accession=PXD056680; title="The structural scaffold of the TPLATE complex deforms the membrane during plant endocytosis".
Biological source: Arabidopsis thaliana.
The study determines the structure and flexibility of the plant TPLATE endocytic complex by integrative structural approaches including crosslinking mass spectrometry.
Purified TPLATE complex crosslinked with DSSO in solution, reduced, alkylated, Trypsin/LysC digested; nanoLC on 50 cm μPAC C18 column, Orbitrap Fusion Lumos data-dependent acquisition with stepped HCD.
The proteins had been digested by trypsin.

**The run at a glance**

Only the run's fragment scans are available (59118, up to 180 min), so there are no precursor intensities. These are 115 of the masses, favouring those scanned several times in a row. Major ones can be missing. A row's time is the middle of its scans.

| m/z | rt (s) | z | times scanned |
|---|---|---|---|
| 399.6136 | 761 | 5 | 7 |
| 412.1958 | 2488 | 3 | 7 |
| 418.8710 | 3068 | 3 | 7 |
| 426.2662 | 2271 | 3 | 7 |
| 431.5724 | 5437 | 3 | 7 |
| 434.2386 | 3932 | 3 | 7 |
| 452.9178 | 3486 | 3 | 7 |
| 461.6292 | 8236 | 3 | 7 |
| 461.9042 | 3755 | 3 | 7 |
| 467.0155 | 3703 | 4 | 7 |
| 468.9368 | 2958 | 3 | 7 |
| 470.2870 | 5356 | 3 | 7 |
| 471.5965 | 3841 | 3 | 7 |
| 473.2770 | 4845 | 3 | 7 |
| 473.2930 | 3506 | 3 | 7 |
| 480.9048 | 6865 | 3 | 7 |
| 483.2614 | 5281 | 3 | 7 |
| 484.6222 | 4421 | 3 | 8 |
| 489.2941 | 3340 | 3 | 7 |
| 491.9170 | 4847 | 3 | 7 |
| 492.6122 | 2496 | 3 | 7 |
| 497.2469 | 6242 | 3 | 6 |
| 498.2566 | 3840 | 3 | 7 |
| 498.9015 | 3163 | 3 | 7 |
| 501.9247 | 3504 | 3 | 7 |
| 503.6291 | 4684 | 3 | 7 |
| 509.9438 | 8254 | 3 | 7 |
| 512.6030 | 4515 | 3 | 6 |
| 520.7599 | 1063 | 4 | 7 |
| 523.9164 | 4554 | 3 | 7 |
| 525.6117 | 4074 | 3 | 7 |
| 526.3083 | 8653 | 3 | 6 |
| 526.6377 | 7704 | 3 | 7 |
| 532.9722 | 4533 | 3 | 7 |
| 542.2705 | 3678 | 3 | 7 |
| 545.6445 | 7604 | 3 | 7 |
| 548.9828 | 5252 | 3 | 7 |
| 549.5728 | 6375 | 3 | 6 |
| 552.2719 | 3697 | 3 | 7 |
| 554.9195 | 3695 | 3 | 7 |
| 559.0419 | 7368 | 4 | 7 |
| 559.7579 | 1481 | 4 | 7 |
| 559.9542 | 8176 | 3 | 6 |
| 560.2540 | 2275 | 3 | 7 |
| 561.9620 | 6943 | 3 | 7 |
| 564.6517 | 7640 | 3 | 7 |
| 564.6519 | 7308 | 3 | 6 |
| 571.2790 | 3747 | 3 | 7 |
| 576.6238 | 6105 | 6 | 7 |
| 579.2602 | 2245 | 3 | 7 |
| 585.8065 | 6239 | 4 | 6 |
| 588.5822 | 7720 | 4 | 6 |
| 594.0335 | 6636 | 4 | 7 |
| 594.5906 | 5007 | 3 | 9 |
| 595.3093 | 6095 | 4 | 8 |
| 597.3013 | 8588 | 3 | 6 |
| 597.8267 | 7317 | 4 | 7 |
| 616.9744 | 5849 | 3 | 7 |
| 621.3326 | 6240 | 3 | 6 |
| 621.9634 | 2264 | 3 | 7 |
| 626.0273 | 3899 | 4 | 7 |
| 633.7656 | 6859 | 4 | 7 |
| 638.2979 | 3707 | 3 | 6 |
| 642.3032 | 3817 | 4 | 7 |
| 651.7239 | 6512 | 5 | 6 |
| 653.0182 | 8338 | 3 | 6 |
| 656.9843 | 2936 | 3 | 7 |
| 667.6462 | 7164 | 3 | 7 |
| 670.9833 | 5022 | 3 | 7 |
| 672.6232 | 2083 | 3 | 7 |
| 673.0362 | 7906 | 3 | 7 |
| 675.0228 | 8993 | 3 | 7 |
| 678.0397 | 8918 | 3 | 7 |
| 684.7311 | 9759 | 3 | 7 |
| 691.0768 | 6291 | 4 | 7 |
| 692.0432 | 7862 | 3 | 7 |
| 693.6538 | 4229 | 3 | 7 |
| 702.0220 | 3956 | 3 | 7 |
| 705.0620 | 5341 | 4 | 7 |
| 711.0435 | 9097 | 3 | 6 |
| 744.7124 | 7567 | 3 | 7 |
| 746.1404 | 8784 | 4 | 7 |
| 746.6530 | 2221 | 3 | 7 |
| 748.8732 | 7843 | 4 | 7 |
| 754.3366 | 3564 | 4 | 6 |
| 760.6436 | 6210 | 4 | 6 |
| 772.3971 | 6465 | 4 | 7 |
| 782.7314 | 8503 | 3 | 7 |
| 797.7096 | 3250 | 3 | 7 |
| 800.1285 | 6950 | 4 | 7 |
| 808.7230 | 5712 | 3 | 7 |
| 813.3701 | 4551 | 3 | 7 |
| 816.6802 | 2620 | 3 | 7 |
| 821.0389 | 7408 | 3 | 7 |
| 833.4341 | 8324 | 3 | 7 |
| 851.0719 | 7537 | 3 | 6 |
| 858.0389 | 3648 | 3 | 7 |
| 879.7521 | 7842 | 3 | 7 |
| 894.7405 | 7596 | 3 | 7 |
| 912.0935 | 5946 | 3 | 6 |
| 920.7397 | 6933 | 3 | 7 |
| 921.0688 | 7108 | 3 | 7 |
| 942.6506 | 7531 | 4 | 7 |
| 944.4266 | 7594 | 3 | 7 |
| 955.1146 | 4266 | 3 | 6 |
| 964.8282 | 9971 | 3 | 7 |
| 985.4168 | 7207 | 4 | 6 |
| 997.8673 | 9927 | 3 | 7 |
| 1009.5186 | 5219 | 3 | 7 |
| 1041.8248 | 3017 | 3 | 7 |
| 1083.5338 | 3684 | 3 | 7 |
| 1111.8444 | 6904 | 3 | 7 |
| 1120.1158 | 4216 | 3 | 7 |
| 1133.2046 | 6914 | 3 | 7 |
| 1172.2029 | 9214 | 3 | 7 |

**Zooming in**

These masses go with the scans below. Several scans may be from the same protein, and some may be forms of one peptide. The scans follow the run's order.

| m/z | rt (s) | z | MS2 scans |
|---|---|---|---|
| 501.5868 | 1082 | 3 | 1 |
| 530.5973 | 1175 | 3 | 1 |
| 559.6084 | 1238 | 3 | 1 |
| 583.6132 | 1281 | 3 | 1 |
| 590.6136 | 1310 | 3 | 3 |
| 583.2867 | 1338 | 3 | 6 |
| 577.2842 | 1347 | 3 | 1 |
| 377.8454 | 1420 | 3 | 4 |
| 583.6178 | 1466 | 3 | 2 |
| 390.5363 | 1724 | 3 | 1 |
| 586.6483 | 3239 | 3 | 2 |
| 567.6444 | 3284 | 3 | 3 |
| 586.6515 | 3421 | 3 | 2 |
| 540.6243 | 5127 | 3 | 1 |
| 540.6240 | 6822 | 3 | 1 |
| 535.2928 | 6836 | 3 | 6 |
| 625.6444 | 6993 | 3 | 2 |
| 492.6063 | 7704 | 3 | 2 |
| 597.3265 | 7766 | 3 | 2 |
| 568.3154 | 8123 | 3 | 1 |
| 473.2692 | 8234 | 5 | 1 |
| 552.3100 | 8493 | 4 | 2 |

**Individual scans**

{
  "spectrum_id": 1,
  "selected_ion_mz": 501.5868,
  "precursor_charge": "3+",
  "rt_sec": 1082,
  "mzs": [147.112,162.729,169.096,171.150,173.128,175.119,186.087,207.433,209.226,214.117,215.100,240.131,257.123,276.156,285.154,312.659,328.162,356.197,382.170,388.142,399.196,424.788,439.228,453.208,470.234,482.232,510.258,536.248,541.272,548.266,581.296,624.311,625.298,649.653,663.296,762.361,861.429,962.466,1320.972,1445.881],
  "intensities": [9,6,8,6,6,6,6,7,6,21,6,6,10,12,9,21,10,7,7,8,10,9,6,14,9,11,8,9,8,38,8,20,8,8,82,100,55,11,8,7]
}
Best candidate: AAAAANATVVDSNAEK (secure)
Peak assignments: 147.112 -> y(1), 186.087 -> int(AN), 214.117 -> b(3), 215.100 -> int(VD), 257.123 -> int(AAN), 276.156 -> y(2), 285.154 -> b(4), 328.162 -> int(AAAN), 356.197 -> b(5), 388.142 -> int(DSNA), 453.208 -> b(6)-17, 470.234 -> b(6), 541.272 -> b(7), 548.266 -> y(5), 624.311 -> b(8)-18, 625.298 -> b(8)-17, 663.296 -> y(6), 762.361 -> y(7), 861.429 -> y(8), 962.466 -> y(9)

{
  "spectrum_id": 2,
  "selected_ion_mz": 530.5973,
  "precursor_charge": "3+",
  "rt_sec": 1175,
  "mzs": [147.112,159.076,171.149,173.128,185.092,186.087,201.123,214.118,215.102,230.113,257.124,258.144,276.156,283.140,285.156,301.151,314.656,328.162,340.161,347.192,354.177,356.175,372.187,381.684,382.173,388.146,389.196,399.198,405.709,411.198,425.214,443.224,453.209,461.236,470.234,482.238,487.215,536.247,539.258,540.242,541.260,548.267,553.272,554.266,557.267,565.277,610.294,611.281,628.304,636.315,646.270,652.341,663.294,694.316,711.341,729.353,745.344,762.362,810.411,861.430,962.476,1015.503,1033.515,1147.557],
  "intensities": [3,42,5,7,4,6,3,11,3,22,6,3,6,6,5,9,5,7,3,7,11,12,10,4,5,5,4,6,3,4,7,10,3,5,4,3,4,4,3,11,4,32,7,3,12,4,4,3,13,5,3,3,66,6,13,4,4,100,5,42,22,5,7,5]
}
Against scan 1, the neutral mass is about 87.03 Da heavier. The peaks in common include that scan's y(1), y(2), y(5), y(6), y(7), y(8) and y(9). Shifted by that mass: scan 1's b(3) to 301.151 (b(4) here), b(4) to 372.187 (b(5) here), b(5) to 443.224 (b(6) here), b(6) to 557.267 (b(7) here), b(7) to 628.304 (b(8) here).
Best candidate: SAAAAANATVVDSNAEK (secure)
Peak assignments: 147.112 -> y(1), 159.076 -> b(2), 173.128 -> int(TV-28), 186.087 -> int(AN), 201.123 -> int(TV), 214.118 -> int(AAA), 215.102 -> int(VD), 230.113 -> b(3), 257.124 -> int(AAN), 258.144 -> y(2)-18, 276.156 -> y(2), 283.140 -> b(4)-18, 285.156 -> int(AAAA), 301.151 -> b(4), 328.162 -> int(AAAN), 347.192 -> y(3), 354.177 -> b(5)-18, 372.187 -> b(5), 381.684 -> y(7)^2+, 388.146 -> int(DSNA), 425.214 -> b(6)-18, 443.224 -> b(6), 461.236 -> y(4), 539.258 -> b(7)-18, 540.242 -> b(7)-17, 548.267 -> y(5), 557.267 -> b(7), 565.277 -> y(11)-18^2+, 610.294 -> b(8)-18, 611.281 -> b(8)-17, 628.304 -> b(8), 636.315 -> y(13)-18^2+, 646.270 -> y(6)-17, 663.294 -> y(6), 711.341 -> b(9)-18, 729.353 -> b(9), 762.362 -> y(7), 810.411 -> b(10)-18, 861.430 -> y(8), 962.476 -> y(9), 1015.503 -> y(10)-18, 1033.515 -> y(10), 1147.557 -> y(11)

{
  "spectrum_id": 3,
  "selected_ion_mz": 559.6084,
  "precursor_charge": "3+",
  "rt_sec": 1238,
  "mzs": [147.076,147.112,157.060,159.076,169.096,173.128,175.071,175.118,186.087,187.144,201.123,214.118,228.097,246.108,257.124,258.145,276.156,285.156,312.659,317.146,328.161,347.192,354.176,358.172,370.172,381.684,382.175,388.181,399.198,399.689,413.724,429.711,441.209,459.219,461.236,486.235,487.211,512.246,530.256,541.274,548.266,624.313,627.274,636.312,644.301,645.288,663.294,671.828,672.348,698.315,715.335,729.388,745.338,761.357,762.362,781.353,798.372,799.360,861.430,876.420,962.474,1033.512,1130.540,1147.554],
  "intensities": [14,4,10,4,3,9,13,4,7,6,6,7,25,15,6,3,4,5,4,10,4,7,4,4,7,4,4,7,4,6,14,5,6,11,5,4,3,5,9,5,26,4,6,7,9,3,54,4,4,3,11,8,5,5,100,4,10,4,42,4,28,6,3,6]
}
Against scan 2, this peptide measures about 87.03 Da heavier. Shared peaks include that scan's y(5), y(6), y(7), y(7)^2+, y(8), y(9), y(10) and y(11). Shifted by that mass: that scan's b(2) to 246.108 (b(3) here), b(3) to 317.146 (b(4) here), b(4) to 388.181 (b(5) here), b(5) to 459.219 (b(6) here), b(6) to 530.256 (b(7) here).
Best candidate: SSAAAAANATVVDSNAEK (secure)
Peak assignments: 147.076 -> a(2), 147.112 -> y(1), 157.060 -> b(2)-18, 159.076 -> int(SA), 173.128 -> int(TV-28), 175.071 -> b(2), 186.087 -> int(AN), 201.123 -> int(TV), 214.118 -> int(AAA), 228.097 -> b(3)-18, 246.108 -> b(3), 257.124 -> int(AAN), 258.145 -> y(2)-18, 276.156 -> y(2), 285.156 -> int(AAAA), 317.146 -> b(4), 328.161 -> int(AAAN), 347.192 -> y(3), 358.172 -> int(ANAT), 370.172 -> b(5)-18, 381.684 -> y(7)^2+, 388.181 -> b(5), 441.209 -> b(6)-18, 459.219 -> b(6), 461.236 -> y(4), 512.246 -> b(7)-18, 530.256 -> b(7), 548.266 -> y(5), 627.274 -> b(8)-17, 636.312 -> y(13)-18^2+, 644.301 -> b(8), 645.288 -> y(6)-18, 663.294 -> y(6), 671.828 -> y(14)-18^2+, 698.315 -> b(9)-17, 715.335 -> b(9), 745.338 -> y(7)-17, 762.362 -> y(7), 798.372 -> b(10)-18, 799.360 -> b(10)-17, 861.430 -> y(8), 962.474 -> y(9), 1033.512 -> y(10), 1130.540 -> y(11)-17, 1147.554 -> y(11)

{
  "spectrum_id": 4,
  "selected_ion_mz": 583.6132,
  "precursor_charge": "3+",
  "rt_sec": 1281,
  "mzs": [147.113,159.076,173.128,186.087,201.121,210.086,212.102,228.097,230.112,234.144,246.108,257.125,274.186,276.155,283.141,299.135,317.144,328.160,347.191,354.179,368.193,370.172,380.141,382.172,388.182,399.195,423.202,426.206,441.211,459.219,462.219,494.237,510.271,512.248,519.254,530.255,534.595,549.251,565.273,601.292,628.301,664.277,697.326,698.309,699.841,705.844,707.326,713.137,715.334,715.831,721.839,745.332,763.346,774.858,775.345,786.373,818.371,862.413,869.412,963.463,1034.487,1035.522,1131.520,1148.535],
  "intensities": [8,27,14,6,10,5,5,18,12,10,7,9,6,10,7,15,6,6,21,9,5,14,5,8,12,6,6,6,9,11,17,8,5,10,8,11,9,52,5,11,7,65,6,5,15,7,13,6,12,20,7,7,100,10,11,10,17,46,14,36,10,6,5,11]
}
Against scan 3, this peptide measures about 72.01 Da heavier. Recurring here: scan 3's y(1), y(2) and y(3).
Best candidate: ASSAAAAANATVVDSN(deam)AEK (secure)
Peak assignments: 147.113 -> y(1), 159.076 -> b(2), 173.128 -> int(TV-28), 186.087 -> int(AN), 201.121 -> int(TV), 212.102 -> int(SAA-18), 228.097 -> b(3)-18, 230.112 -> int(SAA), 246.108 -> b(3), 257.125 -> int(AAN), 276.155 -> y(2), 299.135 -> b(4)-18, 317.144 -> b(4), 328.160 -> int(AAAN), 347.191 -> y(3), 370.172 -> b(5)-18, 382.172 -> y(7)^2+, 388.182 -> b(5), 423.202 -> y(8)-17^2+, 441.211 -> b(6)-18, 459.219 -> b(6), 462.219 -> y(4), 512.248 -> b(7)-18, 530.255 -> b(7), 549.251 -> y(5), 601.292 -> b(8), 664.277 -> y(6), 697.326 -> b(9)-18, 698.309 -> b(9)-17, 715.334 -> b(9), 745.332 -> y(7)-18, 763.346 -> y(7), 786.373 -> b(10), 862.413 -> y(8), 869.412 -> b(11)-18, 963.463 -> y(9), 1131.520 -> y(11)-17, 1148.535 -> y(11)

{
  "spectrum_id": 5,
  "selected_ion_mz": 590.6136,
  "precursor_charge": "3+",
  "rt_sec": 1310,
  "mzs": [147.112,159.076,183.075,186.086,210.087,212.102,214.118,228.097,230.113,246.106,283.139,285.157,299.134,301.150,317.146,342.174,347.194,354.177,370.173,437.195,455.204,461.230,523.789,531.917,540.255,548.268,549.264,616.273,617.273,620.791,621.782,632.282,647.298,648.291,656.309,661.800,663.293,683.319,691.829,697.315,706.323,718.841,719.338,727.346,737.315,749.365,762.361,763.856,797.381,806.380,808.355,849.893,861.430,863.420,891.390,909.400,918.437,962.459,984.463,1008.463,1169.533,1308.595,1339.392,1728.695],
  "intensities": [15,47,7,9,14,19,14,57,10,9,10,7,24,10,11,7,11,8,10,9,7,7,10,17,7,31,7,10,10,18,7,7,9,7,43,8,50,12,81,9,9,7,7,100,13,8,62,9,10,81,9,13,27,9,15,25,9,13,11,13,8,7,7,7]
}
Best candidate: unknown

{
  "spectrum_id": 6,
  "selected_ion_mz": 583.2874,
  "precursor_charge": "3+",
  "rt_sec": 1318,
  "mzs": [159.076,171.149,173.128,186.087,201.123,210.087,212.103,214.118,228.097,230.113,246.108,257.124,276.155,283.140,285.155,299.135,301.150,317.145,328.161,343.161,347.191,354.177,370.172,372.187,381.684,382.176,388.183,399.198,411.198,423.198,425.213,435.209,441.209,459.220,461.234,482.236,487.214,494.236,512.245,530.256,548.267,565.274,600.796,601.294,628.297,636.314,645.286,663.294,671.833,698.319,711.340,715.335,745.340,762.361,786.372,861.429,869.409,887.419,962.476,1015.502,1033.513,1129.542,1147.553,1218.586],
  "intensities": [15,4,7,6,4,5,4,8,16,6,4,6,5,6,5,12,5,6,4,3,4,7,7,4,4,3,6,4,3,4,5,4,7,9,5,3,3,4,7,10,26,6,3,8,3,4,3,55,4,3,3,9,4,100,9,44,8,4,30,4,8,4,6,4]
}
Relative to scan 4, the neutral mass is about 0.98 Da lighter. The peaks in common include scan 4's b(5), b(6), b(7), b(8), b(9), b(10), y(2) and y(3). Shifted by that mass, divided by the ion's charge: that scan's y(4) to 461.234, y(5) to 548.267, y(6) to 663.294, y(7) to 762.361, y(7)^2+ to 381.684.
Best candidate: ASSAAAAANATVVDSNAEK (secure)
Peak assignments: 159.076 -> b(2), 173.128 -> int(TV-28), 186.087 -> int(AN), 201.123 -> int(TV), 212.103 -> int(SAA-18), 214.118 -> int(AAA), 228.097 -> b(3)-18, 230.113 -> int(SAA), 246.108 -> b(3), 257.124 -> int(AAN), 276.155 -> y(2), 285.155 -> int(AAAA), 299.135 -> b(4)-18, 301.150 -> int(SAAA), 317.145 -> b(4), 328.161 -> int(AAAN), 347.191 -> y(3), 370.172 -> b(5)-18, 381.684 -> y(7)^2+, 388.183 -> b(5), 441.209 -> b(6)-18, 459.220 -> b(6), 461.234 -> y(4), 512.245 -> b(7)-18, 530.256 -> b(7), 548.267 -> y(5), 565.274 -> y(11)-18^2+, 600.796 -> y(12)-18^2+, 601.294 -> b(8), 636.314 -> y(13)-18^2+, 645.286 -> y(6)-18, 663.294 -> y(6), 671.833 -> y(14)-18^2+, 715.335 -> b(9), 745.340 -> y(7)-17, 762.361 -> y(7), 786.372 -> b(10), 861.429 -> y(8), 869.409 -> b(11)-18, 887.419 -> b(11), 962.476 -> y(9), 1015.502 -> y(10)-18, 1033.513 -> y(10), 1129.542 -> y(11)-18, 1147.553 -> y(11), 1218.586 -> y(12)

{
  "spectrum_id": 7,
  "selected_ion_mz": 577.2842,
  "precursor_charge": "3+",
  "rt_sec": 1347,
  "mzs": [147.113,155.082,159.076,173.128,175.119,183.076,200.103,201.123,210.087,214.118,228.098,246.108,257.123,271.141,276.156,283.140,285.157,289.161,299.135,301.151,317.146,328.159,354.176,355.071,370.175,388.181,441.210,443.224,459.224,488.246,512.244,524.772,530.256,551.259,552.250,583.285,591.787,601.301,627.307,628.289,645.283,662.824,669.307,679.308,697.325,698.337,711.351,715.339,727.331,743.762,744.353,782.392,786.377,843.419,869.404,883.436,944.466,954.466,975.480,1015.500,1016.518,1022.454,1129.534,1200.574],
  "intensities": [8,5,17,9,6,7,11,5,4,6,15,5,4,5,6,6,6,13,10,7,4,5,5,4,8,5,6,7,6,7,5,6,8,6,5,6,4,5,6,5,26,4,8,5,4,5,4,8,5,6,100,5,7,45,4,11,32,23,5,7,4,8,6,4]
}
Relative to scan 6, this peptide measures about 18.01 Da lighter. The peaks in common include that scan's b(4), b(5), b(6), b(7), b(8), b(9), b(10) and y(2). Moved by the same mass: that scan's y(6) to 645.283, y(7) to 744.353, y(8) to 843.419, y(9) to 944.466, y(10) to 1015.500.
Best candidate: ASSAAAAANATVVD(-h2o)SNAEK (uncertain) or ASSAAAAANATVVDS(-h2o)NAEK (outside chance) or ASSAAAAANATVVDSNAE(-h2o)K (outside chance)
The doubt is over which residue is modified.
Peak assignments for the first candidate: 147.113 -> y(1), 159.076 -> b(2), 173.128 -> int(TV-28), 201.123 -> int(TV), 214.118 -> int(AAA), 228.098 -> b(3)-18, 246.108 -> b(3), 257.123 -> int(AAN), 276.156 -> y(2), 285.157 -> int(AAAA), 299.135 -> b(4)-18, 301.151 -> int(SAAA), 317.146 -> b(4), 328.159 -> int(AAAN), 370.175 -> b(5)-18, 388.181 -> b(5), 441.210 -> b(6)-18, 443.224 -> y(4)-18, 459.224 -> b(6), 512.244 -> b(7)-18, 530.256 -> b(7), 583.285 -> b(8)-18, 591.787 -> y(12)-18^2+, 601.301 -> b(8), 627.307 -> y(13)-18^2+, 645.283 -> y(6), 662.824 -> y(14)-18^2+, 697.325 -> b(9)-18, 698.337 -> y(15)-18^2+, 715.339 -> b(9), 727.331 -> y(7)-17, 744.353 -> y(7), 786.377 -> b(10), 843.419 -> y(8), 869.404 -> b(11)-18, 944.466 -> y(9), 1015.500 -> y(10), 1129.534 -> y(11), 1200.574 -> y(12)

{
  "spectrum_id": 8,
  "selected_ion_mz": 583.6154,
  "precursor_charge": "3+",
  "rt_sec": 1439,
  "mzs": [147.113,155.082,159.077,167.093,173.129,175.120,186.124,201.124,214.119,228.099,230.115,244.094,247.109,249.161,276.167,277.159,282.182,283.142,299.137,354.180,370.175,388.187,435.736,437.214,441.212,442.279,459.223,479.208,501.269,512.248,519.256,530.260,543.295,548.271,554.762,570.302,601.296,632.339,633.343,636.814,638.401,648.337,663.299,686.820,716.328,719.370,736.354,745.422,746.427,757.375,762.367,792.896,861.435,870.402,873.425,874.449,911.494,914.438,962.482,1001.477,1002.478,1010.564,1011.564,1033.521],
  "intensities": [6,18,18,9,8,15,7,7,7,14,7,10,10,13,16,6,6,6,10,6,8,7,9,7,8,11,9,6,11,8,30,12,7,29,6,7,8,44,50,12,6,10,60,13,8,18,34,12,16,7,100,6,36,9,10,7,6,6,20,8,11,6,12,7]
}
The same precursor as scan 4, but 3 min later. A modification may sit on another residue here, which would move the fragments between the two sites. Recurring here: scan 4's b(2), b(5), b(6), b(7), b(8) and y(1).
Best candidate: ASSAAAAAN(deam)ATVVDSNAEK (secure)
Peak assignments: 147.113 -> y(1), 159.077 -> b(2), 173.129 -> int(TV-28), 201.124 -> int(TV), 214.119 -> int(AAA), 228.099 -> b(3)-18, 230.115 -> int(SAA), 299.137 -> b(4)-18, 370.175 -> b(5)-18, 388.187 -> b(5), 441.212 -> b(6)-18, 459.223 -> b(6), 512.248 -> b(7)-18, 530.260 -> b(7), 548.271 -> y(5), 601.296 -> b(8), 636.814 -> y(13)-18^2+, 663.299 -> y(6), 716.328 -> b(9), 762.367 -> y(7), 861.435 -> y(8), 870.402 -> b(11)-18, 962.482 -> y(9), 1033.521 -> y(10)

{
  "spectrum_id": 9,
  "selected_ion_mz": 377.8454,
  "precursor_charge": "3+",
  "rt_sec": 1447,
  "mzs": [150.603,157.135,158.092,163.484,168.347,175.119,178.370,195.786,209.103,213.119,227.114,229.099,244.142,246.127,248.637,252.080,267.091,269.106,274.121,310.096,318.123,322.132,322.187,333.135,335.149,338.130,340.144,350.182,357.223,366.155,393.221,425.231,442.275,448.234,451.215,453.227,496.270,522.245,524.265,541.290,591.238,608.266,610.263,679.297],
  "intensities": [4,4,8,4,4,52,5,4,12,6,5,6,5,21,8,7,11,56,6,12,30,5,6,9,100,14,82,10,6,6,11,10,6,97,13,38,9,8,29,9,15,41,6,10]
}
Best candidate: MHALAC(cam)IC(cam)R (secure)
Peak assignments: 158.092 -> y(1)-17, 175.119 -> y(1), 209.103 -> int(HA), 227.114 -> b(4)^2+, 246.127 -> int(C(cam)I-28), 269.106 -> b(2), 274.121 -> int(C(cam)I), 318.123 -> y(2)-17, 322.132 -> b(3)-18, 322.187 -> int(HAL), 335.149 -> y(2), 340.144 -> b(3), 393.221 -> int(HALA), 425.231 -> a(4), 448.234 -> y(3), 453.227 -> b(4), 496.270 -> a(5), 524.265 -> b(5), 591.238 -> y(4)-17, 608.266 -> y(4), 679.297 -> y(5)

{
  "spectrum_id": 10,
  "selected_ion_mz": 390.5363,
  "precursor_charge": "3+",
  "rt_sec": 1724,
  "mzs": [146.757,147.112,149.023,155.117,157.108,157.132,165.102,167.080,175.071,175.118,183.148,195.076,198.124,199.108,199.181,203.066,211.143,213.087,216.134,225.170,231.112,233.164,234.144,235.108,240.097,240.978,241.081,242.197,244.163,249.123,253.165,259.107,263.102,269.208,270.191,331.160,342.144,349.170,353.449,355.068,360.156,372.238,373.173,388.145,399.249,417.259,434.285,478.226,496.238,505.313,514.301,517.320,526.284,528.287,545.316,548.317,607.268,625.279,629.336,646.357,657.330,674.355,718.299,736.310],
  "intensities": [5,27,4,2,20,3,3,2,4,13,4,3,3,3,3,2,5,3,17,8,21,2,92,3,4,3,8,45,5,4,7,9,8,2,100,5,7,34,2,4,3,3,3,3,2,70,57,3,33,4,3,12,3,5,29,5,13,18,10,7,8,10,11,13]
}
Best candidate: RLFQEFDSK (secure)
Peak assignments: 147.112 -> y(1), 175.071 -> int(DS-28), 203.066 -> int(DS), 216.134 -> y(2)-18, 234.144 -> y(2), 235.108 -> int(FD-28), 242.197 -> a(2), 253.165 -> b(2)-17, 263.102 -> int(FD), 270.191 -> b(2), 331.160 -> y(3)-18, 349.170 -> y(3), 399.249 -> b(3)-18, 417.259 -> b(3), 478.226 -> y(4)-18, 496.238 -> y(4), 517.320 -> a(4), 528.287 -> b(4)-17, 545.316 -> b(4), 607.268 -> y(5)-18, 625.279 -> y(5), 657.330 -> b(5)-17, 674.355 -> b(5), 736.310 -> y(6)-17

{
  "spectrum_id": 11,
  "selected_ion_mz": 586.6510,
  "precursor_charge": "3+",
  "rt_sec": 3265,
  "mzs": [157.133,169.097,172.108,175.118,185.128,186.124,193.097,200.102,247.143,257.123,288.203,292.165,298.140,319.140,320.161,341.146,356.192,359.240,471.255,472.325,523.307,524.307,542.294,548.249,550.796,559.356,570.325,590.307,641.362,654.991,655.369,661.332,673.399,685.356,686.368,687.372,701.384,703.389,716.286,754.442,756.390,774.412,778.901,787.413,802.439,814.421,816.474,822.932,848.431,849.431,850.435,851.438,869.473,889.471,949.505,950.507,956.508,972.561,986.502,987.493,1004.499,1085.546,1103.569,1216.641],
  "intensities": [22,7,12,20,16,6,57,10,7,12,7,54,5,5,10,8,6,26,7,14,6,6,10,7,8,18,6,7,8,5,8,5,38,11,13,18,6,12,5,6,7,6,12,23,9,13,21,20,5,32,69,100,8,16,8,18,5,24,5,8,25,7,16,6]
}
Best candidate: LAGDK(cam)LVDSENSLAIR (favoured) or LAGD(cam)KLVDSENSLAIR (outside chance)
The doubt is over which residue is modified.
Peak assignments for the first candidate: 157.133 -> a(2), 175.118 -> y(1), 185.128 -> b(2), 288.203 -> y(2), 359.240 -> y(3), 471.255 -> int(GDK(cam)L), 472.325 -> y(4), 542.294 -> b(5), 559.356 -> y(5), 655.369 -> b(6), 673.399 -> y(6), 701.384 -> y(12)^2+, 754.442 -> b(7), 778.901 -> y(14)-17^2+, 787.413 -> y(14)^2+, 802.439 -> y(7), 814.421 -> y(15)-17^2+, 822.932 -> y(15)^2+, 869.473 -> b(8), 889.471 -> y(8), 956.508 -> b(9), 986.502 -> y(9)-18, 1004.499 -> y(9), 1085.546 -> b(10), 1103.569 -> y(10), 1216.641 -> y(11)

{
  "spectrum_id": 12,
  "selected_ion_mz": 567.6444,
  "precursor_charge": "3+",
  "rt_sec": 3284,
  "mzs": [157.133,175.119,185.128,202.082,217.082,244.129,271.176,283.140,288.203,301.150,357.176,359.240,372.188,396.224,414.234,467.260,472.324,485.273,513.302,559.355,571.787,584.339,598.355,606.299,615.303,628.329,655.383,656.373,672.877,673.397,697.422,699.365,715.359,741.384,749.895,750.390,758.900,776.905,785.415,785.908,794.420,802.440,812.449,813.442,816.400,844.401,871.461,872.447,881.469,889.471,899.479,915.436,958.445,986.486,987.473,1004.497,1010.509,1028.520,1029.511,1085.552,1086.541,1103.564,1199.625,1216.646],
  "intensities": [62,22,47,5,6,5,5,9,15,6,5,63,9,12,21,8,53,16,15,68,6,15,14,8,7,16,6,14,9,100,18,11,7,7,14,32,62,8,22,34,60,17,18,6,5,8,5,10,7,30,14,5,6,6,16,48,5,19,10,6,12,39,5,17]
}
Best candidate: LAGDKLVDSENSLAIR (secure)
Peak assignments: 157.133 -> a(2), 175.119 -> y(1), 185.128 -> b(2), 202.082 -> int(NS), 217.082 -> int(SE), 244.129 -> int(DK), 271.176 -> y(2)-17, 288.203 -> y(2), 301.150 -> int(GDK), 357.176 -> b(4), 359.240 -> y(3), 372.188 -> int(AGDK), 414.234 -> int(GDKL), 467.260 -> b(5)-18, 472.324 -> y(4), 485.273 -> b(5), 559.355 -> y(5), 571.787 -> b(11)^2+, 598.355 -> b(6), 606.299 -> b(12)-18^2+, 615.303 -> b(12)^2+, 655.383 -> y(6)-18, 656.373 -> y(6)-17, 672.877 -> y(12)^2+, 673.397 -> y(6), 697.422 -> b(7), 749.895 -> y(14)-18^2+, 750.390 -> y(14)-17^2+, 758.900 -> y(14)^2+, 785.415 -> y(7)-17, 785.908 -> y(15)-17^2+, 794.420 -> y(15)^2+, 802.440 -> y(7), 812.449 -> b(8), 871.461 -> y(8)-18, 872.447 -> y(8)-17, 881.469 -> b(9)-18, 889.471 -> y(8), 899.479 -> b(9), 986.486 -> y(9)-18, 987.473 -> y(9)-17, 1004.497 -> y(9), 1010.509 -> b(10)-18, 1028.520 -> b(10), 1085.552 -> y(10)-18, 1086.541 -> y(10)-17, 1103.564 -> y(10), 1199.625 -> y(11)-17, 1216.646 -> y(11)

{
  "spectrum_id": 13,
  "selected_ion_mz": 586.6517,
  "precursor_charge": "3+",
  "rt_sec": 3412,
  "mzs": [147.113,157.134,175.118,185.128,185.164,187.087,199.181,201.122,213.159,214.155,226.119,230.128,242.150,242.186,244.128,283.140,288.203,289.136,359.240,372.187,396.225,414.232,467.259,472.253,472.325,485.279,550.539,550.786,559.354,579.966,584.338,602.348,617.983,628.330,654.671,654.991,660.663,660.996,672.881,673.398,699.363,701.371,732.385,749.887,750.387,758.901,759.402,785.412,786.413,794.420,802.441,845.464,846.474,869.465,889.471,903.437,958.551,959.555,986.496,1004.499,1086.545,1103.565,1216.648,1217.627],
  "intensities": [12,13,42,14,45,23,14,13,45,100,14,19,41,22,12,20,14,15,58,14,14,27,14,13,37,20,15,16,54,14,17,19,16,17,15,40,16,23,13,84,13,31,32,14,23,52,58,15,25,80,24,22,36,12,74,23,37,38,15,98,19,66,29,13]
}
Relative to scan 12, this peptide measures about 57.02 Da heavier. Shared peaks include that scan's y(7), y(8), y(9), y(10), y(11), y(12)^2+, y(14)^2+ and y(15)^2+. Moved by the same mass: scan 12's b(2) to 242.150, b(8) to 869.465.
Best candidate: (cam)-LAGDKLVDSENSLAIR (favoured)
Peak assignments: 157.134 -> int(LA-28), 175.118 -> y(1), 185.128 -> int(LA), 185.164 -> int(LV-28), 201.122 -> int(SL), 213.159 -> int(LV), 214.155 -> a(2), 242.150 -> b(2), 242.186 -> int(KL), 244.128 -> int(DK), 288.203 -> y(2), 359.240 -> y(3), 372.187 -> int(AGDK), 414.232 -> int(GDKL), 472.325 -> y(4), 559.354 -> y(5), 672.881 -> y(12)^2+, 673.398 -> y(6), 750.387 -> y(14)-17^2+, 758.901 -> y(14)^2+, 759.402 -> y(14)^2+ M+1, 785.412 -> y(7)-17, 794.420 -> y(15)^2+, 802.441 -> y(7), 869.465 -> b(8), 889.471 -> y(8), 986.496 -> y(9)-18, 1004.499 -> y(9), 1086.545 -> y(10)-17, 1103.565 -> y(10), 1216.648 -> y(11)

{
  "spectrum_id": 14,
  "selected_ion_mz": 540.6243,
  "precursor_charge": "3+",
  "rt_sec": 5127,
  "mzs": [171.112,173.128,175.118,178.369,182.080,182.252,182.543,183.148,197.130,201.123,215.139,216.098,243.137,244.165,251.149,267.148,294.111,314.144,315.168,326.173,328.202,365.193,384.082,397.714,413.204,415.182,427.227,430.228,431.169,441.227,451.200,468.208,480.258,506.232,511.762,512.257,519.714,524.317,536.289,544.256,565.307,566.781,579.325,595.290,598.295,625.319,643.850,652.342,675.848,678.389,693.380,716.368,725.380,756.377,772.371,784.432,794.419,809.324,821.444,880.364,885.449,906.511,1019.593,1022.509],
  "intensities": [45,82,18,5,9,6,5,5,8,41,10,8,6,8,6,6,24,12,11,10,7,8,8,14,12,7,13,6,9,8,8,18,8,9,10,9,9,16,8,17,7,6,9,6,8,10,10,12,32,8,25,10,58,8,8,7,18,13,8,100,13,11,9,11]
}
Best candidate: AVVTNLHLLDLHM(ox)Q (secure)
Peak assignments: 171.112 -> b(2), 294.111 -> y(2), 315.168 -> int(VTN), 365.193 -> int(NLH), 431.169 -> y(3), 480.258 -> y(4)-64, 511.762 -> y(8)^2+, 544.256 -> y(4), 625.319 -> y(10)^2+, 643.850 -> y(11)-64^2+, 675.848 -> y(11)^2+, 693.380 -> y(12)-64^2+, 716.368 -> y(12)-18^2+, 725.380 -> y(12)^2+, 772.371 -> y(6), 885.449 -> y(7), 1022.509 -> y(8)

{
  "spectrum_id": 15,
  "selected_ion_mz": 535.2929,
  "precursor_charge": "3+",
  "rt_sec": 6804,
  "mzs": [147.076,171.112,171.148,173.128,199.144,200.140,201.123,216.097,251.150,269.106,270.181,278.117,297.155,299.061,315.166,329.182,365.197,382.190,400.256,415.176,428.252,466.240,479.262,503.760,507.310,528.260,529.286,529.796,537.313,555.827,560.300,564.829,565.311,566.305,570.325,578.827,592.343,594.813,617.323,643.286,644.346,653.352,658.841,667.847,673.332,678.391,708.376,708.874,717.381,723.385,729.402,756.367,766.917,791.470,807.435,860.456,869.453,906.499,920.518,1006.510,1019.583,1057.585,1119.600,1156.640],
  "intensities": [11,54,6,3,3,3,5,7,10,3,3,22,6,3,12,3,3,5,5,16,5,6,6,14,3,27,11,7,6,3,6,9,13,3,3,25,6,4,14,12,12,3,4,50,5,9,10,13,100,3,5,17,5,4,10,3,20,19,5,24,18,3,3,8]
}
Relative to scan 14, the neutral mass is about 15.99 Da lighter. Shared peaks include that scan's b(2). Moved by the same mass: that scan's y(2) to 278.117, y(3) to 415.176, y(4) to 528.260, y(6) to 756.367, y(7) to 869.453.
Best candidate: AVVTNLHLLDLHMQ (secure)
Peak assignments: 147.076 -> y(1), 171.112 -> b(2), 171.148 -> int(VV-28), 173.128 -> int(VT-28), 199.144 -> int(VV), 201.123 -> int(VT), 216.097 -> int(TN), 251.150 -> int(LH), 269.106 -> int(HM), 270.181 -> b(3), 278.117 -> y(2), 297.155 -> int(VTN-18), 315.166 -> int(VTN), 329.182 -> int(TNL), 382.190 -> int(LHM), 415.176 -> y(3), 428.252 -> int(VTNL), 466.240 -> int(TNLH), 479.262 -> int(HLLD), 503.760 -> y(8)^2+, 528.260 -> y(4), 529.286 -> precursor-18^3+, 560.300 -> y(9)^2+, 617.323 -> y(10)^2+, 643.286 -> y(5), 658.841 -> y(11)-18^2+, 667.847 -> y(11)^2+, 708.376 -> y(12)-18^2+, 708.874 -> y(12)-17^2+, 717.381 -> y(12)^2+, 729.402 -> b(13)^2+, 756.367 -> y(6), 766.917 -> y(13)^2+, 869.453 -> y(7), 1006.510 -> y(8), 1119.600 -> y(9)

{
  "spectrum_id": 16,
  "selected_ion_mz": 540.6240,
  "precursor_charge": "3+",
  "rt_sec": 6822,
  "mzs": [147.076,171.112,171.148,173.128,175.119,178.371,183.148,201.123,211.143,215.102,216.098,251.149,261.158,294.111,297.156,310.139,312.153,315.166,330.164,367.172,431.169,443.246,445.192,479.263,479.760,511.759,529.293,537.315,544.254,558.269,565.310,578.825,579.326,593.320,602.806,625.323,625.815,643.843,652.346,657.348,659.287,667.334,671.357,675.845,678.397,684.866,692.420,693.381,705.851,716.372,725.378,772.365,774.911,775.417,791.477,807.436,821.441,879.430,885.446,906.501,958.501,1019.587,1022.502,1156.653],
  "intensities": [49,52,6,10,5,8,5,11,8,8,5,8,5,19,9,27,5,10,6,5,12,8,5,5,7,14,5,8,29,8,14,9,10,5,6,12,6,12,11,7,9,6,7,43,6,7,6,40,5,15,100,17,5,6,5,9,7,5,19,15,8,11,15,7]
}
Same precursor as scan 14, but 28 min later. The peaks in common include that scan's y(4), y(6), y(7), y(8), y(8)^2+, y(10)^2+, y(11)^2+ and y(12)^2+.
Best candidate: AVVTNLHLLDLHM(ox)Q (secure)
Peak assignments: 147.076 -> y(1), 171.112 -> b(2), 173.128 -> int(VT-28), 201.123 -> int(VT), 216.098 -> int(TN), 251.149 -> int(LH), 294.111 -> y(2), 297.156 -> int(VTN-18), 315.166 -> int(VTN), 367.172 -> y(3)-64, 431.169 -> y(3), 479.263 -> int(HLLD), 479.760 -> y(8)-64^2+, 511.759 -> y(8)^2+, 544.254 -> y(4), 593.320 -> y(10)-64^2+, 625.323 -> y(10)^2+, 643.843 -> y(11)-64^2+, 659.287 -> y(5), 667.334 -> y(11)-17^2+, 675.845 -> y(11)^2+, 693.381 -> y(12)-64^2+, 716.372 -> y(12)-18^2+, 725.378 -> y(12)^2+, 772.365 -> y(6), 774.911 -> y(13)^2+, 775.417 -> y(13)^2+ M+1, 885.446 -> y(7), 1022.502 -> y(8)

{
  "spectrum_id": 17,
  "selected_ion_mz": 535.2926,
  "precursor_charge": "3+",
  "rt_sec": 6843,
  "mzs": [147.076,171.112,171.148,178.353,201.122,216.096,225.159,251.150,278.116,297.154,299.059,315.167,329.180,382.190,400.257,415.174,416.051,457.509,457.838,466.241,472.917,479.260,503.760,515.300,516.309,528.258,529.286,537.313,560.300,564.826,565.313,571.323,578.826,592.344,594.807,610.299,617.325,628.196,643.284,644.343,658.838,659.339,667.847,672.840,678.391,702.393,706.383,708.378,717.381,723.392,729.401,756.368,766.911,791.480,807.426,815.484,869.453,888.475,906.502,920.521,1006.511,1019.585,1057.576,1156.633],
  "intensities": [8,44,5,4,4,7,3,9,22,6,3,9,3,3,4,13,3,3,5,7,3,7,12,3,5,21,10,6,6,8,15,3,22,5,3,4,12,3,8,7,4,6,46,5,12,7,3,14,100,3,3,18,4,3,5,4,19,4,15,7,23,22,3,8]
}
Same precursor as scan 15. Shared peaks include that scan's y(7), y(8), y(8)^2+, y(9)^2+, y(10)^2+, y(11)^2+, y(12)^2+ and y(13)^2+.
Best candidate: AVVTNLHLLDLHMQ (secure)
Peak assignments: 147.076 -> y(1), 171.112 -> b(2), 201.122 -> int(VT), 216.096 -> int(TN), 251.150 -> int(LH), 278.116 -> y(2), 297.154 -> int(VTN-18), 315.167 -> int(VTN), 329.180 -> int(TNL), 382.190 -> int(LHM), 415.174 -> y(3), 466.241 -> int(TNLH), 479.260 -> int(HLLD), 503.760 -> y(8)^2+, 528.258 -> y(4), 529.286 -> precursor-18^3+, 560.300 -> y(9)^2+, 617.325 -> y(10)^2+, 643.284 -> y(5), 658.838 -> y(11)-18^2+, 659.339 -> y(11)-17^2+, 667.847 -> y(11)^2+, 708.378 -> y(12)-18^2+, 717.381 -> y(12)^2+, 729.401 -> b(13)^2+, 756.368 -> y(6), 766.911 -> y(13)^2+, 869.453 -> y(7), 1006.511 -> y(8)

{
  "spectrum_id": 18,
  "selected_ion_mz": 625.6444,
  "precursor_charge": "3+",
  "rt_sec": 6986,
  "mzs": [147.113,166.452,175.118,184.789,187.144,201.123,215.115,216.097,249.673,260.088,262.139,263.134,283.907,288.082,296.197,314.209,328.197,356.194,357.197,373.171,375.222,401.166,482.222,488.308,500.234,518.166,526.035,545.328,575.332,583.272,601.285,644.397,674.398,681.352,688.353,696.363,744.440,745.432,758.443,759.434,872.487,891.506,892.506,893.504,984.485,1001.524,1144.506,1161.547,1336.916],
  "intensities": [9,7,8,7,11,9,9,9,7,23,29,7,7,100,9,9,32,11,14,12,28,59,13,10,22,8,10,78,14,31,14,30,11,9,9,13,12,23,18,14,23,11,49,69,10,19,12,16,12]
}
Best candidate: (cam)-DDLVTLC(cam)ENNVGLLDK (uncertain) or DD(cam)LVTLC(cam)ENNVGLLDK (outside chance) or D(cam)DLVTLC(cam)ENNVGLLDK (outside chance)
The doubt is over which residue is modified.
Peak assignments for the first candidate: 147.113 -> y(1), 201.123 -> int(VT), 260.088 -> a(2), 262.139 -> y(2), 288.082 -> b(2), 296.197 -> int(LVT-18), 314.209 -> int(LVT), 373.171 -> a(3), 375.222 -> y(3), 401.166 -> b(3), 482.222 -> b(4)-18, 488.308 -> y(4), 500.234 -> b(4), 518.166 -> int(C(cam)ENN), 545.328 -> y(5), 583.272 -> b(5)-18, 601.285 -> b(5), 644.397 -> y(6), 688.353 -> y(12)^2+, 758.443 -> y(7), 872.487 -> y(8), 1001.524 -> y(9), 1161.547 -> y(10)

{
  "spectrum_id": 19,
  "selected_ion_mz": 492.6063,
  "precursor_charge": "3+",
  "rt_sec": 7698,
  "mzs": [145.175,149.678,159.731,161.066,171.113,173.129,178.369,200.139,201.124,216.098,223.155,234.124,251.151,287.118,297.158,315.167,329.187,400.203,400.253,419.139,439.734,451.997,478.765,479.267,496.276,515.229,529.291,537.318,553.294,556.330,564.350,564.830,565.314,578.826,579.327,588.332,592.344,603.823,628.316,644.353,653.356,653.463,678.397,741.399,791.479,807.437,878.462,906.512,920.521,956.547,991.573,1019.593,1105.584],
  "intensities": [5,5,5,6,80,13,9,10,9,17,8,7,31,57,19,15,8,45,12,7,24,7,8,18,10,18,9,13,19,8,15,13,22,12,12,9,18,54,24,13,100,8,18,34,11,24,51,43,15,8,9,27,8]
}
Relative to scan 17, this peptide measures about 128.06 Da lighter. Recurring here: that scan's b(2). Moved by the same mass: scan 17's y(3) to 287.118 (y(2) here), y(4) to 400.203 (y(3) here), y(5) to 515.229 (y(4) here), y(6) to 628.316 (y(5) here), y(7) to 741.399 (y(6) here).
Best candidate: AVVTNLHLLDLHM (secure)
Peak assignments: 171.113 -> b(2), 173.129 -> int(VT-28), 201.124 -> int(VT), 216.098 -> int(TN), 223.155 -> int(LH-28), 251.151 -> int(LH), 287.118 -> y(2), 297.158 -> int(VTN-18), 315.167 -> int(VTN), 400.203 -> y(3), 439.734 -> y(7)^2+, 479.267 -> int(HLLD), 496.276 -> y(8)^2+, 515.229 -> y(4), 553.294 -> y(9)^2+, 603.823 -> y(10)^2+, 628.316 -> y(5), 644.353 -> y(11)-18^2+, 653.356 -> y(11)^2+, 741.399 -> y(6), 878.462 -> y(7), 1105.584 -> y(9)

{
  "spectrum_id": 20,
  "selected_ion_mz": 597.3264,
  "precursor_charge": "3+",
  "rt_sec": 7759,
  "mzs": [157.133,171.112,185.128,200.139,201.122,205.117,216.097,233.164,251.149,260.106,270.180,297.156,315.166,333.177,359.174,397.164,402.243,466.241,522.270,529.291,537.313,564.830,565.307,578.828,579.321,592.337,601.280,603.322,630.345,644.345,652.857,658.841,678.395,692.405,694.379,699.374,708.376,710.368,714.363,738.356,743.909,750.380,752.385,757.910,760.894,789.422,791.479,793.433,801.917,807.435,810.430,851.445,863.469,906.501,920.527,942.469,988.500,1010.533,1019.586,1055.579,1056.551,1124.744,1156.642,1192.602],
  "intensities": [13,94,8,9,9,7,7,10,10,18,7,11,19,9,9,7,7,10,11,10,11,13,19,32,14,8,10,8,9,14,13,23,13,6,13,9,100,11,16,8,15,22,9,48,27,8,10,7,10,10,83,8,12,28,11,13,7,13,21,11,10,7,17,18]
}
Relative to scan 15, the neutral mass is about 186.10 Da heavier. Shared peaks include scan 15's b(2) and b(3). Shifted by that mass: scan 15's y(1) to 333.177 (y(3) here), y(3) to 601.280 (y(5) here), y(4) to 714.363 (y(6) here), y(6) to 942.469 (y(8) here), y(8) to 1192.602 (y(10) here).
Best candidate: AVVTNLHLLDLHMQVS (secure)
Peak assignments: 171.112 -> b(2), 205.117 -> y(2), 270.180 -> b(3), 315.166 -> y(3)-18, 333.177 -> y(3), 359.174 -> int(MQV), 397.164 -> int(HMQ), 466.241 -> int(TNLH), 601.280 -> y(5), 644.345 -> y(11)-18^2+, 710.368 -> y(12)^2+, 714.363 -> y(6), 752.385 -> y(13)-17^2+, 760.894 -> y(13)^2+, 793.433 -> b(14)^2+, 801.917 -> y(14)-17^2+, 810.430 -> y(14)^2+, 851.445 -> y(15)-17^2+, 942.469 -> y(8), 1192.602 -> y(10)

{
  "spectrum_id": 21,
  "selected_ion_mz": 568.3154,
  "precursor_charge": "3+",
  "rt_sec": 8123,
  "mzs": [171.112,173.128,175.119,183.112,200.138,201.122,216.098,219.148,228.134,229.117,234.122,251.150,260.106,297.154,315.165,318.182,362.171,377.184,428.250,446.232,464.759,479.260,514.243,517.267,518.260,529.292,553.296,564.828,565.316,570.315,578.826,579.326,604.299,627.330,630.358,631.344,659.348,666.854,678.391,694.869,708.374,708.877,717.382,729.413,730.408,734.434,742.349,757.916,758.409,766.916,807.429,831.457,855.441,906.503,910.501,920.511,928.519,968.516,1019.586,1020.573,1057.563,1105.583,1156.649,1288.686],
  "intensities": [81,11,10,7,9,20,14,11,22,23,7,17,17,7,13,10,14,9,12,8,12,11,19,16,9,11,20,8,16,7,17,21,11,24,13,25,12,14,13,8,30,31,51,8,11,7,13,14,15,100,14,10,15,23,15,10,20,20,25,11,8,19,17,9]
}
Compared with scan 20, the neutral mass is about 87.03 Da lighter. Recurring here: that scan's b(2). Shifted by that mass, divided by the ion's charge: scan 20's y(5) to 514.243 (y(4) here), y(6) to 627.330 (y(5) here), y(8) to 855.441 (y(7) here), y(10) to 1105.583 (y(9) here), y(12)^2+ to 666.854 (y(11)^2+ here).
Best candidate: AVVTNLHLLDLHMQV (secure)
Peak assignments: 171.112 -> b(2), 173.128 -> int(VT-28), 183.112 -> int(VT-18), 201.122 -> int(VT), 216.098 -> int(TN), 228.134 -> y(2)-18, 229.117 -> y(2)-17, 251.150 -> int(LH), 260.106 -> int(MQ), 297.154 -> int(VTN-18), 315.165 -> int(VTN), 377.184 -> y(3), 428.250 -> int(VTNL), 479.260 -> int(HLLD), 514.243 -> y(4), 553.296 -> y(9)^2+, 627.330 -> y(5), 666.854 -> y(11)^2+, 708.374 -> y(12)-18^2+, 708.877 -> y(12)-17^2+, 717.382 -> y(12)^2+, 742.349 -> y(6), 757.916 -> y(13)-18^2+, 758.409 -> y(13)-17^2+, 766.916 -> y(13)^2+, 831.457 -> b(8)-17, 855.441 -> y(7), 968.516 -> y(8), 1105.583 -> y(9)

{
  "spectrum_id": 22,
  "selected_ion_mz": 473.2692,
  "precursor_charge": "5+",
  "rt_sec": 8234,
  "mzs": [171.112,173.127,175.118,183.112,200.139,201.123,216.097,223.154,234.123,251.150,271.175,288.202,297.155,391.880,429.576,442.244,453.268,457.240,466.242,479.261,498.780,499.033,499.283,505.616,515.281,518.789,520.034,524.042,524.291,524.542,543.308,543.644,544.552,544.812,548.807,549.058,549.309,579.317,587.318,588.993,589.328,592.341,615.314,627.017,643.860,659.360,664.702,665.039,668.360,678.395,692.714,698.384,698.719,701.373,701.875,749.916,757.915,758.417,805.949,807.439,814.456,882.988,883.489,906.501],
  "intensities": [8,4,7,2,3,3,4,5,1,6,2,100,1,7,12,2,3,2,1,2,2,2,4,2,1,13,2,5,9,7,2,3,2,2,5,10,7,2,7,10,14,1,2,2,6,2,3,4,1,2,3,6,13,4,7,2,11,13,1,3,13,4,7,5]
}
Best candidate: AVVTNLHLLDLHMQVSLFRR (secure)
Peak assignments: 171.112 -> b(2), 175.118 -> y(1), 391.880 -> y(9)^3+, 429.576 -> y(10)^3+, 453.268 -> y(7)^2+, 466.242 -> int(TNLH), 479.261 -> int(HLLD), 505.616 -> y(12)^3+, 518.789 -> y(8)^2+, 543.308 -> y(13)^3+, 543.644 -> y(13)^3+ M+1, 587.318 -> y(9)^2+, 588.993 -> y(14)^3+, 589.328 -> y(14)^3+ M+1, 643.860 -> y(10)^2+, 664.702 -> y(16)^3+, 665.039 -> y(16)^3+ M+1, 698.384 -> y(17)^3+, 698.719 -> y(17)^3+ M+1, 701.373 -> y(11)^2+, 701.875 -> y(11)^2+ M+1, 757.915 -> y(12)^2+, 758.417 -> y(12)^2+ M+1, 805.949 -> y(13)-17^2+, 814.456 -> y(13)^2+, 882.988 -> y(14)^2+, 883.489 -> y(14)^2+ M+1

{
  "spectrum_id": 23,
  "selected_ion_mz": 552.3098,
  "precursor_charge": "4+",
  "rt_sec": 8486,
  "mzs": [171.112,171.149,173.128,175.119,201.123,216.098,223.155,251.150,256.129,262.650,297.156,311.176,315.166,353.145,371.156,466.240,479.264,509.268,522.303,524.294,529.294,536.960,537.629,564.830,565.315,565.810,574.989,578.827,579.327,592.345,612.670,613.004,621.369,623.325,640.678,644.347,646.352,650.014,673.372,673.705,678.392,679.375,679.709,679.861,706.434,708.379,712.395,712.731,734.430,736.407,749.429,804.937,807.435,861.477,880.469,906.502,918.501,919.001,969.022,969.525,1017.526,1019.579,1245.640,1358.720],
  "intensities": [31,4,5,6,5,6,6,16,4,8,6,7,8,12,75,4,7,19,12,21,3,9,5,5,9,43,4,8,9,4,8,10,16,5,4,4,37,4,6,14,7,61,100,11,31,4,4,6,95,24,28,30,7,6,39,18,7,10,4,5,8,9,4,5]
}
Compared with scan 22, the neutral mass is about 156.10 Da lighter. Shared peaks include scan 22's b(2) and y(1). Moved by the same mass, divided by the ion's charge: that scan's y(9)^2+ to 509.268 (y(8)^2+ here), y(10)^2+ to 565.810 (y(9)^2+ here), y(11)^2+ to 623.325 (y(10)^2+ here), y(12)^2+ to 679.861 (y(11)^2+ here), y(13)^2+ to 736.407 (y(12)^2+ here).
Best candidate: AVVTNLHLLDLHMQVSLFR (secure)
Peak assignments: 171.112 -> b(2), 173.128 -> int(VT-28), 175.119 -> y(1), 201.123 -> int(VT), 216.098 -> int(TN), 223.155 -> int(LH-28), 251.150 -> int(LH), 297.156 -> int(VTN-18), 315.166 -> int(VTN), 466.240 -> int(TNLH), 479.264 -> int(HLLD), 509.268 -> y(8)^2+, 522.303 -> y(4), 529.294 -> b(14)^3+, 536.960 -> y(13)^3+, 565.810 -> y(9)^2+, 612.670 -> y(15)^3+, 613.004 -> y(15)^3+ M+1, 621.369 -> y(5), 623.325 -> y(10)^2+, 646.352 -> y(16)^3+, 679.375 -> y(17)^3+, 679.709 -> y(17)^3+ M+1, 679.861 -> y(11)^2+, 712.395 -> y(18)^3+, 712.731 -> y(18)^3+ M+1, 736.407 -> y(12)^2+, 749.429 -> y(6), 804.937 -> y(13)^2+, 861.477 -> y(14)^2+, 880.469 -> y(7), 918.501 -> y(15)^2+, 919.001 -> y(15)^2+ M+1, 969.022 -> y(16)^2+, 969.525 -> y(16)^2+ M+1, 1017.526 -> y(8), 1245.640 -> y(10), 1358.720 -> y(11)

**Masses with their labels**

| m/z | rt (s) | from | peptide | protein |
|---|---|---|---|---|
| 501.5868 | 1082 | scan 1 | AAAAANATVVDSNAEK | TPLATE |
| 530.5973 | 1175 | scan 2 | SAAAAANATVVDSNAEK | TPLATE |
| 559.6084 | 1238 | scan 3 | SSAAAAANATVVDSNAEK | TPLATE |
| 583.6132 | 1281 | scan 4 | ASSAAAAANATVVDSN(deam)AEK | TPLATE |
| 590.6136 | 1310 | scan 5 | unknown | - |
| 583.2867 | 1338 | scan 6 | ASSAAAAANATVVDSNAEK | TPLATE |
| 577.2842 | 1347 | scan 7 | ASSAAAAANATVVD(-h2o)SNAEK (site uncertain) | TPLATE |
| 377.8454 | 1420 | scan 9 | MHALAC(cam)IC(cam)R | TPLATE |
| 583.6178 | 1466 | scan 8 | ASSAAAAAN(deam)ATVVDSNAEK | TPLATE |
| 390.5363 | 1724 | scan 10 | RLFQEFDSK | TPLATE |
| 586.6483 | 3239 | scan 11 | LAGDK(cam)LVDSENSLAIR (site uncertain) | TPLATE |
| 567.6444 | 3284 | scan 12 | LAGDKLVDSENSLAIR | TPLATE |
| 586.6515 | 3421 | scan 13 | (cam)-LAGDKLVDSENSLAIR (uncertain) | TPLATE, if the peptide is right |
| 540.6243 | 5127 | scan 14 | AVVTNLHLLDLHM(ox)Q | TPLATE |
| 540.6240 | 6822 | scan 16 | AVVTNLHLLDLHM(ox)Q | TPLATE |
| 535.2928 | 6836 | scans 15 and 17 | AVVTNLHLLDLHMQ | TPLATE |
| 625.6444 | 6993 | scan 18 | (cam)-DDLVTLC(cam)ENNVGLLDK (uncertain) | TPLATE, if the peptide is right |
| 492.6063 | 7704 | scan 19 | AVVTNLHLLDLHM | TPLATE |
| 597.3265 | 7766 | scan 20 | AVVTNLHLLDLHMQVS | TPLATE |
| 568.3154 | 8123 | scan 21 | AVVTNLHLLDLHMQV | TPLATE |
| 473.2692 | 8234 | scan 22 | AVVTNLHLLDLHMQVSLFRR | TPLATE |
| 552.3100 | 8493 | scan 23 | AVVTNLHLLDLHMQVSLFR | TPLATE |

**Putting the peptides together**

- Scans 1, 2, 3, 4, 6, 7, 8, 9, 10, 11, 12, 14, 15, 16, 17, 19, 20, 21, 22 and 23: 13 peptides of Protein TPLATE (TPLATE, F4J8D3). These scans cover residues 190-198, 203-218, 276-294, 365-384 and 399-407 of its 1176 residues. Scans 13 and 18 may belong here too.